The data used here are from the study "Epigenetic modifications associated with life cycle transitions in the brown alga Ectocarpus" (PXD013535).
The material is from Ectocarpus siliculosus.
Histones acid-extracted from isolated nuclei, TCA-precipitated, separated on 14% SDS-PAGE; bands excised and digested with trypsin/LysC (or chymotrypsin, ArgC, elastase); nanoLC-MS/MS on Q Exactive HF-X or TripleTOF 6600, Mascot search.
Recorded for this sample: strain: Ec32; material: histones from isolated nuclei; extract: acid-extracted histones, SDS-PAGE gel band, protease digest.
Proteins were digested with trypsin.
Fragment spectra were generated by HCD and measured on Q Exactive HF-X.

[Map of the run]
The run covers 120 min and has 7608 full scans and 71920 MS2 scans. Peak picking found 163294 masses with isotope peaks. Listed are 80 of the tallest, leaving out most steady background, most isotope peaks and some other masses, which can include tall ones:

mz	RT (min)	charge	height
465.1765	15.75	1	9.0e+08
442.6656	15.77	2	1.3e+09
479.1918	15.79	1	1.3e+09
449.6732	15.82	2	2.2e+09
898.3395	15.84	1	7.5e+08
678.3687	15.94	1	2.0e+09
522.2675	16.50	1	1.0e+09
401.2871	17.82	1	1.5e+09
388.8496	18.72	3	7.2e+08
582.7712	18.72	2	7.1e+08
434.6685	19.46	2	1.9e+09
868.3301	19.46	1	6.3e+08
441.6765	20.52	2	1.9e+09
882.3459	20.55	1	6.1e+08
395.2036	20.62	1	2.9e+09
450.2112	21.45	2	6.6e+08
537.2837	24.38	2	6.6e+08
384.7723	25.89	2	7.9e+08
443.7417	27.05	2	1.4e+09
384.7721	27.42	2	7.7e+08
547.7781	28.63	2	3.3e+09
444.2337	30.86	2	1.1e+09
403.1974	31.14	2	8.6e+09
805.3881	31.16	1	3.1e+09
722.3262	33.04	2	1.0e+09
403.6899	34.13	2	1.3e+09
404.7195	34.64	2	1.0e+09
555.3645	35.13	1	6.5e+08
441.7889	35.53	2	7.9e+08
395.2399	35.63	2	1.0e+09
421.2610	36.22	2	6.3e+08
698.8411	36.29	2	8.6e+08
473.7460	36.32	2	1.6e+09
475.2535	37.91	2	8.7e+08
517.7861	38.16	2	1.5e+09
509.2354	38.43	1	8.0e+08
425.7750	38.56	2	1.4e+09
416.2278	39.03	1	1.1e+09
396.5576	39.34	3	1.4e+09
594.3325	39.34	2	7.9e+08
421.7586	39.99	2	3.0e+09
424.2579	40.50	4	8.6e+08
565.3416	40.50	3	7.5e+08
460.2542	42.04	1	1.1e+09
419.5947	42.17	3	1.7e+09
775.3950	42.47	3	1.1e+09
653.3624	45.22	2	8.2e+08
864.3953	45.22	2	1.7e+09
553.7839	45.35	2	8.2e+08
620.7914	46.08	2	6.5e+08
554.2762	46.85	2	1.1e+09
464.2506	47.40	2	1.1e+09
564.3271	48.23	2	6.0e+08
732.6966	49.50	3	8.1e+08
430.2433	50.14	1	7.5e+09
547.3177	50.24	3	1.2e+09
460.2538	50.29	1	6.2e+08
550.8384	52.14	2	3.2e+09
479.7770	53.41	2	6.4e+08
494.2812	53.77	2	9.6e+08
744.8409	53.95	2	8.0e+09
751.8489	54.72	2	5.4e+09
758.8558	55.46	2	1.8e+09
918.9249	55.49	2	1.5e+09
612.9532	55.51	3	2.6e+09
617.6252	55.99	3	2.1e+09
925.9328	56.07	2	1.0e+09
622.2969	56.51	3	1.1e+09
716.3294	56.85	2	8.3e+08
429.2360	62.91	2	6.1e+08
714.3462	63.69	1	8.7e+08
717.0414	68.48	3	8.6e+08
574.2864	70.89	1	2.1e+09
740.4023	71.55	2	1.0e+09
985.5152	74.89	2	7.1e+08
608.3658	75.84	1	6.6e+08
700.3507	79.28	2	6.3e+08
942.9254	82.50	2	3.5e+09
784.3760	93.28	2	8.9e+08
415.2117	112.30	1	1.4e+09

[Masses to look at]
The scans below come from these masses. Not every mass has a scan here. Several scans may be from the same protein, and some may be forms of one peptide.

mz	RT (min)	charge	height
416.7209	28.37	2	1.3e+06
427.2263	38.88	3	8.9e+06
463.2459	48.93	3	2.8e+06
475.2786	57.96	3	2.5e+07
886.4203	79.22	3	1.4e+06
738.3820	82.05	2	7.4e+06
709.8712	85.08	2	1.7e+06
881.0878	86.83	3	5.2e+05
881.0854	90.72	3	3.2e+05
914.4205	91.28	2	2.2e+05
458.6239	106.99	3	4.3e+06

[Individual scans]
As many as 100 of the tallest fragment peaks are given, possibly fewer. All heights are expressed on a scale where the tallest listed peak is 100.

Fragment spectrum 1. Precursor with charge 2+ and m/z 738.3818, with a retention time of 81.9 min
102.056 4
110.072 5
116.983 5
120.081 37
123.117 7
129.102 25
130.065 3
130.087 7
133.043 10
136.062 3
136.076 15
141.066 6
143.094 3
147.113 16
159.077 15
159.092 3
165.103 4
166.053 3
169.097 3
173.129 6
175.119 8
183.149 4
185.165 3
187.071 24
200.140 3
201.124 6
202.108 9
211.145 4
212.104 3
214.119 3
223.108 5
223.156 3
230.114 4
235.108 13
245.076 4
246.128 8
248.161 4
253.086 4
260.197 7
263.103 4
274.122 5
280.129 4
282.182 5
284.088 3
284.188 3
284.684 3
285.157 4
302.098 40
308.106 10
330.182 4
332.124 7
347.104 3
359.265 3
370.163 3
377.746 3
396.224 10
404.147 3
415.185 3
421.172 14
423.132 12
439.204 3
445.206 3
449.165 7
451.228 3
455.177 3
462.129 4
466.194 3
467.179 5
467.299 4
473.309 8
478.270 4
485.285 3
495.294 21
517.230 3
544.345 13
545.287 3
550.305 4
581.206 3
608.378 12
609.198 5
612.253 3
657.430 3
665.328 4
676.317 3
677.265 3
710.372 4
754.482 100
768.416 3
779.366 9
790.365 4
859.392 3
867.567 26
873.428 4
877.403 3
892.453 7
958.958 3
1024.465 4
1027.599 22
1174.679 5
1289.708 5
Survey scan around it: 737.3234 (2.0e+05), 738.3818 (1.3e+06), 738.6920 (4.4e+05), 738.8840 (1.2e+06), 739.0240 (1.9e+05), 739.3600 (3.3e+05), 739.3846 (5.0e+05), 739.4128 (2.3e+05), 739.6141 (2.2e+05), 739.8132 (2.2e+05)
Identified fragments: 147.113 [y1 +K]; 260.197 [y2 +I]; 359.265 [y3 +V]; 473.309 [y4 +N]; 544.345 [y5 +A]; 657.430 [y6 +I]; 754.482 [y7 +P]; 377.746 [y7^2+]; 867.567 [y8 +L]; 1027.599 [y9 +C[+57.0215]]; 187.071 [b2 +GE]; 302.098 [b3 +D]; 449.165 [b4 +F]; 609.198 [b5 +C[+57.0215]]; 129.102 [y1-H2O]; 130.087 [y1-NH3]; 284.088 [b3-H2O]; 159.077 [a2]; 421.172 [a4]; 581.206 [a5]; 183.149 [internal LP-CO]; 211.145 [internal LP]; 214.119 [internal NV]; 235.108 [internal DF-CO]; 245.076 [internal ED]; 246.128 [internal C[+57.0215]L-CO]; 263.103 [internal DF]; 274.122 [internal C[+57.0215]L]; 282.182 [internal PIA]; 285.157 [internal ANV]; 308.106 [internal FC[+57.0215]]; 396.224 [internal PIAN]; 423.132 [internal DFC[+57.0215]]; 495.294 [internal PIANV]; 608.378 [internal PIANVI]; 102.056 [immonium E]; 120.081 [immonium F]; 133.043 [immonium C(cam)]
Top candidate: GEDFC[+57.0215]LPIANVIK (confidence 0.99)
Protein: Haloacid dehalogenase-like hydrolase (Esi_0080_0016, D7G792)

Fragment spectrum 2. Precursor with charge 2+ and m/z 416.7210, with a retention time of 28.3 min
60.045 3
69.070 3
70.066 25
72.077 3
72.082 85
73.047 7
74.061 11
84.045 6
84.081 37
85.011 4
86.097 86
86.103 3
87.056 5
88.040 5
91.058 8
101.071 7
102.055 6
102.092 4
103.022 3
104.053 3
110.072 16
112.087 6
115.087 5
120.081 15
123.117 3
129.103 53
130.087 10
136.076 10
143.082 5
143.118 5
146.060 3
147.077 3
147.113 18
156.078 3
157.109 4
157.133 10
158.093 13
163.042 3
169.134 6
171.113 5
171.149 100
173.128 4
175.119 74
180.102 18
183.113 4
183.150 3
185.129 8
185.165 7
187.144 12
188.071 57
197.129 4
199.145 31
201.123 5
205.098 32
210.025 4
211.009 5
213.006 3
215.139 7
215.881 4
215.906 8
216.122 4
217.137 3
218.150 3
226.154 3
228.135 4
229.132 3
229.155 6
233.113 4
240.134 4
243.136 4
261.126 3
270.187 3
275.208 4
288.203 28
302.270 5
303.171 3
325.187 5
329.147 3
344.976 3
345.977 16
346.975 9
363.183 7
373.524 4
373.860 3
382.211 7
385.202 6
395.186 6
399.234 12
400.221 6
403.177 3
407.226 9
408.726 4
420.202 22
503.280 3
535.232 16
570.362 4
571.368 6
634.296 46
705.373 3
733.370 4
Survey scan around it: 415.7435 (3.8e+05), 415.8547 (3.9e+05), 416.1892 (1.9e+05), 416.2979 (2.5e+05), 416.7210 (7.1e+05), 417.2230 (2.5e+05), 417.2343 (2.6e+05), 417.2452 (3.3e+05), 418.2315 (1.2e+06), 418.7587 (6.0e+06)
Identified fragments: 175.119 [y1 +R]; 420.202 [y3 +NM]; 535.232 [y4 +D]; 634.296 [y5 +V]; 733.370 [y6 +V]; 199.145 [b2 +VV]; 157.109 [y1-H2O]; 158.093 [y1-NH3]; 403.177 [y3-NH3]; 171.149 [a2]; 329.147 [internal VDN]; 72.082 [immonium V]; 87.056 [immonium N]; 88.040 [immonium D]; 104.053 [immonium M]; 112.087 [immonium R-NH3]
Top candidate: VVVDNMR (confidence 0.95)
Protein: Haloacid dehalogenase-like hydrolase (Esi_0080_0016, D7G792)

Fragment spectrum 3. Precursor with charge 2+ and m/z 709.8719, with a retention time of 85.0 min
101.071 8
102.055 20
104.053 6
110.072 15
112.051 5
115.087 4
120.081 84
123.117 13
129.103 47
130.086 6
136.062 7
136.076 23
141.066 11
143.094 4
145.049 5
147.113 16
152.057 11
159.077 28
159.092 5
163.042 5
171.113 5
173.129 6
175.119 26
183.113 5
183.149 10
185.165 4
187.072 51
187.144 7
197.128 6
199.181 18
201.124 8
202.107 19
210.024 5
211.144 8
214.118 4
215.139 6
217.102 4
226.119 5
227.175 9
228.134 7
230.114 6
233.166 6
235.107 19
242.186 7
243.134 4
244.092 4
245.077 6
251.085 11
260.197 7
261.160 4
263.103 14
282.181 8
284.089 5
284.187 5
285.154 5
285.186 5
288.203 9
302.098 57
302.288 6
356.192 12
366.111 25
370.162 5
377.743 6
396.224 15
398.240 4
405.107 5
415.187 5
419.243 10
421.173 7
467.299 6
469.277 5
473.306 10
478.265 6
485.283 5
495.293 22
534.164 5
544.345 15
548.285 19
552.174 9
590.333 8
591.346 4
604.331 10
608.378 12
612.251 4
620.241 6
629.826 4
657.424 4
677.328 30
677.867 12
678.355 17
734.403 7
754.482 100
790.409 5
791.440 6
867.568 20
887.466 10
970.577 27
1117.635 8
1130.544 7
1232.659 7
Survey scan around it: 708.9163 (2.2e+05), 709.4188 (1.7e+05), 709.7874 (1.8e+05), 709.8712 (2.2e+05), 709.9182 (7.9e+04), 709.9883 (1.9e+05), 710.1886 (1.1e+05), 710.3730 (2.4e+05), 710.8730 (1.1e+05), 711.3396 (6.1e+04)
Compared with scan 1, the neutral mass is about 57.02 Da lighter. Shared peaks include scan 1's y1, y2, y4, y5, y6, y7, y7^2+ and y8. Moved by the same mass: scan 1's b5 to 552.174, y9 to 970.577.
Identified fragments: 147.113 [y1 +K]; 260.197 [y2 +I]; 473.306 [y4 +NV]; 544.345 [y5 +A]; 657.424 [y6 +I]; 754.482 [y7 +P]; 377.743 [y7^2+]; 867.568 [y8 +L]; 970.577 [y9 +C]; 1117.635 [y10 +F]; 1232.659 [y11 +D]; 187.072 [b2 +GE]; 302.098 [b3 +D]; 552.174 [b5 +FC]; 129.103 [y1-H2O]; 130.086 [y1-NH3]; 242.186 [y2-H2O]; 284.089 [b3-H2O]; 534.164 [b5-H2O]; 159.077 [a2]; 282.181 [internal PIA]; 285.154 [internal ANV]; 366.111 [internal DFC]; 396.224 [internal PIAN]; 398.240 [internal IANV]; 495.293 [internal PIANV]; 608.378 [internal PIANVI]; 102.055 [immonium E]; 120.081 [immonium F]
Top candidate: GEDFCLPIANVIK (confidence 0.99)
Protein: Haloacid dehalogenase-like hydrolase (Esi_0080_0016, D7G792)

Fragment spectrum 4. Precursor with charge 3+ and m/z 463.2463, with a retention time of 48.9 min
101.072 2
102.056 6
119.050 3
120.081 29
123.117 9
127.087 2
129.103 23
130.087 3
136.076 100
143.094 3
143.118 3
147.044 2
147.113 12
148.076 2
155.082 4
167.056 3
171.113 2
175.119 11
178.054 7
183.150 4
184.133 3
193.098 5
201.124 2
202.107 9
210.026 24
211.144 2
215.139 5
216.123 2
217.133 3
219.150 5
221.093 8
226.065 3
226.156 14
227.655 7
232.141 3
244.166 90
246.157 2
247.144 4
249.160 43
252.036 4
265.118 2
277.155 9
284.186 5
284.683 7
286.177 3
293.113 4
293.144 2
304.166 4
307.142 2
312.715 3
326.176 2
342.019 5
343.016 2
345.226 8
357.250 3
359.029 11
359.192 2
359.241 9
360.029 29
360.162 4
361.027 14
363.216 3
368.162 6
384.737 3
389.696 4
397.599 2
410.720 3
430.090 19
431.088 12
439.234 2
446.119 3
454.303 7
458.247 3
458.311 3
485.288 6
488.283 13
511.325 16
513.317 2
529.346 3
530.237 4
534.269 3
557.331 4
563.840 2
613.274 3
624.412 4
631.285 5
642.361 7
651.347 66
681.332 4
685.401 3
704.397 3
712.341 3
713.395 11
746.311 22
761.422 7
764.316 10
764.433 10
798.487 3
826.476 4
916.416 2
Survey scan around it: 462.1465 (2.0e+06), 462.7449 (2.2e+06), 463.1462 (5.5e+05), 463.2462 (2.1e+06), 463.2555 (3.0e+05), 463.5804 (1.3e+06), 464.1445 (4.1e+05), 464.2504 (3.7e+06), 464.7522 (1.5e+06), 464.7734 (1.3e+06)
Identified fragments: 147.113 [y1 +K]; 244.166 [y2 +P]; 357.250 [y3 +L]; 454.303 [y4 +P]; 227.655 [y4^2+]; 511.325 [y5 +G]; 624.412 [y6 +L]; 764.316 [b6]; 129.103 [y1-H2O]; 130.087 [y1-NH3]; 226.156 [y2-H2O]; 530.237 [b4-H2O]; 631.285 [b5-H2O]; 746.311 [b6-H2O]; 916.416 [b8-H2O]; 102.056 [a1]; 120.081 [immonium F]
Top candidate: EFRDTDLGPLPK (confidence 0.99)
Protein: PX domain-containing protein (Esi_0024_0130, D8LJ85)

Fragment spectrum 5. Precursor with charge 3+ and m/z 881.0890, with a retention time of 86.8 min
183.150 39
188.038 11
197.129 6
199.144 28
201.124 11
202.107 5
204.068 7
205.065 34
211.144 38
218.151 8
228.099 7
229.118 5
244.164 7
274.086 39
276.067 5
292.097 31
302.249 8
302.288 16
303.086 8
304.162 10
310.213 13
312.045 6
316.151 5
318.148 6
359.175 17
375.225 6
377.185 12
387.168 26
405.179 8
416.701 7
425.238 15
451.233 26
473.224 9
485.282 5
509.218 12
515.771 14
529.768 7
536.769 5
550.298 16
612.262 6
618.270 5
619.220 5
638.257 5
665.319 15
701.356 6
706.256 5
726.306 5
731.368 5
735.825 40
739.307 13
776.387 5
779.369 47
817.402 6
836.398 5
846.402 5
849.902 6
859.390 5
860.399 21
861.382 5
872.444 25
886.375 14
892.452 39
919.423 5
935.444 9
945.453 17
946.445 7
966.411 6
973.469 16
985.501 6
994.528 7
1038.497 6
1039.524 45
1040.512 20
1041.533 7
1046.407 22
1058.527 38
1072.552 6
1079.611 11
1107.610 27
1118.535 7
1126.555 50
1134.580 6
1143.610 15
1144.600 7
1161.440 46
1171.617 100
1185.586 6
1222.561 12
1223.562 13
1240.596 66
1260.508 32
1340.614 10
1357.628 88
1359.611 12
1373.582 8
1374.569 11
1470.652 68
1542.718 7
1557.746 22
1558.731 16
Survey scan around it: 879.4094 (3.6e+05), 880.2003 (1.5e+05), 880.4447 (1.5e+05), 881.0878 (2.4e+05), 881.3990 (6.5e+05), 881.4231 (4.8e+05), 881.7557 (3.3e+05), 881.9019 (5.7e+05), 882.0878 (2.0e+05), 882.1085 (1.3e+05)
Identified fragments: 218.151 [y2 +AK]; 509.218 [y4 +C[+57.0215]M]; 638.257 [y5 +E]; 739.307 [y6 +T]; 886.375 [y7 +F]; 1046.407 [y8 +C[+57.0215]]; 1161.440 [y9 +D]; 1260.508 [y10 +V]; 1373.582 [y11 +L]; 1470.652 [y12 +P]; 735.825 [y12^2+]; 199.144 [b2 +VV]; 945.453 [b8]; 473.224 [b8^2+]; 1058.527 [b9 +L]; 529.768 [b9^2+]; 1171.617 [b10 +I]; 201.124 [y2-NH3]; 994.528 [b9-CH4SO]; 1040.512 [b9-H2O]; 1107.610 [b10-CH4SO]; 1143.610 [a10]; 310.213 [internal PLV]; 425.238 [internal PLVD]
Top candidate: VVVDNM[+15.9949]RDLIPLVDC[+57.0215]FTEC[+57.0215]MAK (confidence 0.99)
Protein: Haloacid dehalogenase-like hydrolase (Esi_0080_0016, D7G792)

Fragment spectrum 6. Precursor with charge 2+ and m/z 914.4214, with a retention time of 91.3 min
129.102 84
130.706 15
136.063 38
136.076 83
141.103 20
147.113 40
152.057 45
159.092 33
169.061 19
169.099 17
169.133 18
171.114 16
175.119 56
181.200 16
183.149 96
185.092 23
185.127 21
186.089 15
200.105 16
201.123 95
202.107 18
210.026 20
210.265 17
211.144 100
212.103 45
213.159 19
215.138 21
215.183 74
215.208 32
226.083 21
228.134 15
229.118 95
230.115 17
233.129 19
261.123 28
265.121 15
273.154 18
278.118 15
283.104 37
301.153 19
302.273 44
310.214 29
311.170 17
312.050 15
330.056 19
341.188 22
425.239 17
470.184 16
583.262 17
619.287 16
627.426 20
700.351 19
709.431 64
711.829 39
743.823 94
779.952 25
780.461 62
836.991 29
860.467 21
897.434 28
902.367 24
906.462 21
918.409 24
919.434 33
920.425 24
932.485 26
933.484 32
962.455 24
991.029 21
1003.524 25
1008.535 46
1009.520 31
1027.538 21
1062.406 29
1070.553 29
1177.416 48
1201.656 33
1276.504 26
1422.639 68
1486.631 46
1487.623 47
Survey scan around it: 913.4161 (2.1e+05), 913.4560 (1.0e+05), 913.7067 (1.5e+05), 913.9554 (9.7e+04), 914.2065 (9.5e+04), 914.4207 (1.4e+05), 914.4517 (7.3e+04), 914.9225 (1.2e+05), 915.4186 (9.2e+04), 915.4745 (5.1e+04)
Identified fragments: 147.113 [y1 +K]; 902.367 [y7]; 1062.406 [y8 +C[+57.0215]]; 1276.504 [y10 +VD]; 1486.631 [y12 +PL]; 743.823 [y12^2+]; 229.118 [b2 +DL]; 129.102 [y1-H2O]; 1422.639 [y12-CH4SO]; 201.123 [a2]; 1487.623 [y12 13C]
Top candidate: DLIPLVDC[+57.0215]FTEC[+57.0215]M[+15.9949]AK (confidence 0.99)
Protein: Haloacid dehalogenase-like hydrolase (Esi_0080_0016, D7G792)

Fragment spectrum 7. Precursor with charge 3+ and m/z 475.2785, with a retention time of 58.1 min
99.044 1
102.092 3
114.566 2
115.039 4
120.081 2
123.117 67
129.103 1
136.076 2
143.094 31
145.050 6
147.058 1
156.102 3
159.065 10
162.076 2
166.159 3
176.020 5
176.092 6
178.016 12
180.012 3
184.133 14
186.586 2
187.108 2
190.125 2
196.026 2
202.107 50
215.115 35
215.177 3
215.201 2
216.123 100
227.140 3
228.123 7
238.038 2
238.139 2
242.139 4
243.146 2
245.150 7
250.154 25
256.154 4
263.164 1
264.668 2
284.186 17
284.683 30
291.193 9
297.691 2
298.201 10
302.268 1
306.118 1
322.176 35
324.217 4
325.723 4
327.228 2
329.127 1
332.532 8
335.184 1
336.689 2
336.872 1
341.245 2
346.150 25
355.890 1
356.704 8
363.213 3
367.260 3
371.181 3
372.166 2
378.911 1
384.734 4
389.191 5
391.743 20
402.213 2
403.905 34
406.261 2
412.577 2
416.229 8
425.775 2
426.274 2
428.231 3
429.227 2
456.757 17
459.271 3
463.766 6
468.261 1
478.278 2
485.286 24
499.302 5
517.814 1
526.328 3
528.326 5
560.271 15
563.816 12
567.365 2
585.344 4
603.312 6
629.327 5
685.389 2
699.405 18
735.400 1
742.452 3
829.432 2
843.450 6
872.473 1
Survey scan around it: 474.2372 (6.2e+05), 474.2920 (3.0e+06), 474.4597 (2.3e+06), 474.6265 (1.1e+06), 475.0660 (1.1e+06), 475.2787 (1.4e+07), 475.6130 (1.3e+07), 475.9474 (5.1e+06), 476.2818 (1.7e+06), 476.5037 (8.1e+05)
Identified fragments: nothing assigned
Top candidate: no confident match

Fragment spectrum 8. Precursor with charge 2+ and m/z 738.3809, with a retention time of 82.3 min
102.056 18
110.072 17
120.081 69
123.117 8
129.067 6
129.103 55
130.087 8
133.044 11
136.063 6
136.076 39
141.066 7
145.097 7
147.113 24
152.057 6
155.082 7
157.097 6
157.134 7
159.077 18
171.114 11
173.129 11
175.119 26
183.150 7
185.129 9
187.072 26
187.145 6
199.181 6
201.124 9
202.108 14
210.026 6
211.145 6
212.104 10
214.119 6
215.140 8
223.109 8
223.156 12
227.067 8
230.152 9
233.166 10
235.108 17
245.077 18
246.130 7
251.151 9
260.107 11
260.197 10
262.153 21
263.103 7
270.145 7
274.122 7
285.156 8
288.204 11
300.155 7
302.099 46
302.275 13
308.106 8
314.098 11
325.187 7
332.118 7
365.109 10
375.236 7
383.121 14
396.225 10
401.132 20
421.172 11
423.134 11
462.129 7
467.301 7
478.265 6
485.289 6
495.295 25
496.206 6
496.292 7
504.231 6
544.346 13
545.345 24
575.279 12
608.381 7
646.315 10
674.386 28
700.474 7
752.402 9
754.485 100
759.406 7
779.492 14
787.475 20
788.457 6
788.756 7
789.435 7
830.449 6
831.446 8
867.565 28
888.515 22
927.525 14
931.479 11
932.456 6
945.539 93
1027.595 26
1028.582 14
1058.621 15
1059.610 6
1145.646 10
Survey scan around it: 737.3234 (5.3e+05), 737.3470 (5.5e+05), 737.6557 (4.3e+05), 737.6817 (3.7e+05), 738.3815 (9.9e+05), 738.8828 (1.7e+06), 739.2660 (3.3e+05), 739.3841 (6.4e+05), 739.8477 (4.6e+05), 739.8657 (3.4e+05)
The same precursor as scan 1 and at about the same time. Recurring here: scan 1's b2, b3, y1, y2, y5, y7, y8 and y9.
Identified fragments: 147.113 [y1 +K]; 260.197 [y2 +I]; 544.346 [y5 +ANV]; 754.485 [y7 +PI]; 867.565 [y8 +L]; 1027.595 [y9 +C[+57.0215]]; 187.072 [b2 +GE]; 302.099 [b3 +D]; 129.103 [y1-H2O]; 130.087 [y1-NH3]; 159.077 [a2]; 285.156 [internal ANV]; 396.225 [internal PIAN]; 423.134 [internal DFC[+57.0215]]; 495.295 [internal PIANV]; 608.381 [internal PIANVI]; 102.056 [immonium E]; 120.081 [immonium F]; 133.044 [immonium C(cam)]
Top candidate: GEDFC[+57.0215]LPIANVIK (confidence 0.99)
Protein: Haloacid dehalogenase-like hydrolase (Esi_0080_0016, D7G792)

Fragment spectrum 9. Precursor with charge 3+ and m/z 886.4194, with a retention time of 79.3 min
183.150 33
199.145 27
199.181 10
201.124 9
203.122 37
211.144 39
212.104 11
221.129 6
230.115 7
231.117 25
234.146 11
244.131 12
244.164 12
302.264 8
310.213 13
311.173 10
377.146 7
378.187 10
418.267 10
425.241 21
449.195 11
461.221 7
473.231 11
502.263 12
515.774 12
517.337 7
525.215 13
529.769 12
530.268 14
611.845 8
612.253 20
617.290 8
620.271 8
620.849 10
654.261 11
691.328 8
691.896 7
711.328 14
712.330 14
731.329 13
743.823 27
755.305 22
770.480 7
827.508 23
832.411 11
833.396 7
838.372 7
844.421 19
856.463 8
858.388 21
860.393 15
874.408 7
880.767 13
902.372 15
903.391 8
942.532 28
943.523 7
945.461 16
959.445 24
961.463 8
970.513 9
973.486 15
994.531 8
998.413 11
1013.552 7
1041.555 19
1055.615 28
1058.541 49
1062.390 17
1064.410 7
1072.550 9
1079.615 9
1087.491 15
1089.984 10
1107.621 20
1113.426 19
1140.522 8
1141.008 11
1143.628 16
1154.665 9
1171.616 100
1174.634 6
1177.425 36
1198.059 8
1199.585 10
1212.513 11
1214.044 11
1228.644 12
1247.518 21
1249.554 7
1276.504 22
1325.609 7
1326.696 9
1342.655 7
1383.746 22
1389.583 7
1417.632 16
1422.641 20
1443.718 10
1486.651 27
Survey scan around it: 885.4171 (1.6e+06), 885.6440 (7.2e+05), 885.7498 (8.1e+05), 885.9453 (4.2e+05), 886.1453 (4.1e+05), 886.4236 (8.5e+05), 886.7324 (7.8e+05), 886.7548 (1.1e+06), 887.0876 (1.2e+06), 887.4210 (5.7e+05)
Compared with scan 5, this peptide measures about 15.99 Da heavier. The peaks in common include that scan's b2, b8, b8^2+, b9, b9^2+ and b10. Shifted by that mass: that scan's y4 to 525.215, y5 to 654.261, y6 to 755.305, y7 to 902.372, y8 to 1062.390.
Identified fragments: 525.215 [y4]; 654.261 [y5 +E]; 755.305 [y6 +T]; 902.372 [y7 +F]; 1062.390 [y8 +C[+57.0215]]; 1177.425 [y9 +D]; 1276.504 [y10 +V]; 1389.583 [y11 +L]; 1486.651 [y12 +P]; 743.823 [y12^2+]; 199.145 [b2 +VV]; 945.461 [b8]; 473.231 [b8^2+]; 1058.541 [b9 +L]; 529.769 [b9^2+]; 1171.616 [b10 +I]; 201.124 [y2-NH3]; 461.221 [y4-CH4SO]; 838.372 [y7-CH4SO]; 998.413 [y8-CH4SO]; 1422.641 [y12-CH4SO]; 994.531 [b9-CH4SO]; 1107.621 [b10-CH4SO]; 1143.628 [a10]; 310.213 [internal PLV]; 425.241 [internal PLVD]; 530.268 [b9^2+ 13C]
Top candidate: VVVDNM[+15.9949]RDLIPLVDC[+57.0215]FTEC[+57.0215]M[+15.9949]AK (confidence 0.99)
Protein: Haloacid dehalogenase-like hydrolase (Esi_0080_0016, D7G792)

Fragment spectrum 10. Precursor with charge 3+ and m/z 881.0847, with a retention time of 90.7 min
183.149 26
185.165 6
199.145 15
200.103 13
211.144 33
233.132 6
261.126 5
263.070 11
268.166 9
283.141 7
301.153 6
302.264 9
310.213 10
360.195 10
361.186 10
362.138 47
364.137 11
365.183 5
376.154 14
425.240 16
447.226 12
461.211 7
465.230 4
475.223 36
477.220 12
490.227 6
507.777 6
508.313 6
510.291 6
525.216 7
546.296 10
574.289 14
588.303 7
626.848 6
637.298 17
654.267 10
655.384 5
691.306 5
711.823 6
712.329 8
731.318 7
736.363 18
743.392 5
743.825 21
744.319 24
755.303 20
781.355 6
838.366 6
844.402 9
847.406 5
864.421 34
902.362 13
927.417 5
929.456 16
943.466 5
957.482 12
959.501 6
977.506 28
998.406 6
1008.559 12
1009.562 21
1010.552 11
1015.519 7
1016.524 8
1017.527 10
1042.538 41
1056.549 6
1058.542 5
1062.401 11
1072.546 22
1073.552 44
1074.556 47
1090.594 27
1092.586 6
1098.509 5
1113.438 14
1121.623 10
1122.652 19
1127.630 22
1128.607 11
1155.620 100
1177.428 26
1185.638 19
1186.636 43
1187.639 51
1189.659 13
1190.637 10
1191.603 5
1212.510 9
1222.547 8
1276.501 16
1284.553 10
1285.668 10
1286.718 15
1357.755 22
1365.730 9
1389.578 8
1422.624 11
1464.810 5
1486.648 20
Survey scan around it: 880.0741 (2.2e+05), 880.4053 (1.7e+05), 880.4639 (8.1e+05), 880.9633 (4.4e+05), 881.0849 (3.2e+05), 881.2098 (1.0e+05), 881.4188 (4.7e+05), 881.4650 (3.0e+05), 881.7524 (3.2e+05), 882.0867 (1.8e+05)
Compared with scan 9, this peptide measures about 16.00 Da lighter. Recurring here: that scan's y6, y7, y8, y9, y10, y11, y12 and y12^2+. Shifted by that mass, divided by the ion's charge: that scan's b8 to 929.456, b8^2+ to 465.230, b9 to 1042.538, b10 to 1155.620.
Identified fragments: 365.183 [y3 +M[+15.9949]AK]; 525.216 [y4 +C[+57.0215]]; 654.267 [y5 +E]; 755.303 [y6 +T]; 902.362 [y7 +F]; 1062.401 [y8 +C[+57.0215]]; 1177.428 [y9 +D]; 1276.501 [y10 +V]; 1389.578 [y11 +L]; 1486.648 [y12 +P]; 743.825 [y12^2+]; 199.145 [b2 +VV]; 929.456 [b8]; 465.230 [b8^2+]; 1042.538 [b9 +L]; 1155.620 [b10 +I]; 626.848 [b11^2+ +P]; 1365.730 [b12 +L]; 1464.810 [b13 +V]; 691.306 [y6-CH4SO]; 998.406 [y8-CH4SO]; 1113.438 [y9-CH4SO]; 1212.510 [y10-CH4SO]; 711.823 [y12-CH4SO^2+]; 1127.630 [a10]; 310.213 [internal PLV]; 425.240 [internal PLVD]; 712.329 [y12-CH4SO^2+ 13C]
Top candidate: VVVDNMRDLIPLVDC[+57.0215]FTEC[+57.0215]M[+15.9949]AK (confidence 0.99)
Protein: Haloacid dehalogenase-like hydrolase (Esi_0080_0016, D7G792)
Likely co-fragmented peptide: AQTFSTYQDNQPAVLIQVFEGER, 3+, precursor 881.10. Ions: 200.103 [b2]; 301.153 [b3]; 490.227 [y4]; 637.298 [y5]; 736.363 [y6]; 864.421 [y7]; 927.417 [b8]; 977.506 [y8]; 1090.594 [y9]; 1189.659 [y10]; 1284.553 [b11]; 1357.755 [y12]

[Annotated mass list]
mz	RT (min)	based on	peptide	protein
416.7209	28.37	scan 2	VVVDNMR	Haloacid dehalogenase-like hydrolase (D7G792)
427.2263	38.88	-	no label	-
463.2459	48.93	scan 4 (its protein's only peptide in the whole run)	EFRDTDLGPLPK	PX domain-containing protein (D8LJ85) (rests on one peptide)
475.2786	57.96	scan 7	no label	-
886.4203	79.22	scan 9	VVVDNM[+15.9949]RDLIPLVDC[+57.0215]FTEC[+57.0215]M[+15.9949]AK	Haloacid dehalogenase-like hydrolase (D7G792)
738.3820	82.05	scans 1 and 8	GEDFC[+57.0215]LPIANVIK	Haloacid dehalogenase-like hydrolase (D7G792)
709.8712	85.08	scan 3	GEDFCLPIANVIK	Haloacid dehalogenase-like hydrolase (D7G792)
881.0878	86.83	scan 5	VVVDNM[+15.9949]RDLIPLVDC[+57.0215]FTEC[+57.0215]MAK	Haloacid dehalogenase-like hydrolase (D7G792)
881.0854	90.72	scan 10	VVVDNMRDLIPLVDC[+57.0215]FTEC[+57.0215]M[+15.9949]AK	Haloacid dehalogenase-like hydrolase (D7G792)
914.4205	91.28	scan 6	DLIPLVDC[+57.0215]FTEC[+57.0215]M[+15.9949]AK	Haloacid dehalogenase-like hydrolase (D7G792)
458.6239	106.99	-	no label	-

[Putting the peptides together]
- Scans 1, 2, 3, 5, 6, 8, 9 and 10: 4 peptides of Haloacid dehalogenase-like hydrolase (Esi_0080_0016, D7G792). These scans cover residues 362-396 of its 405 residues.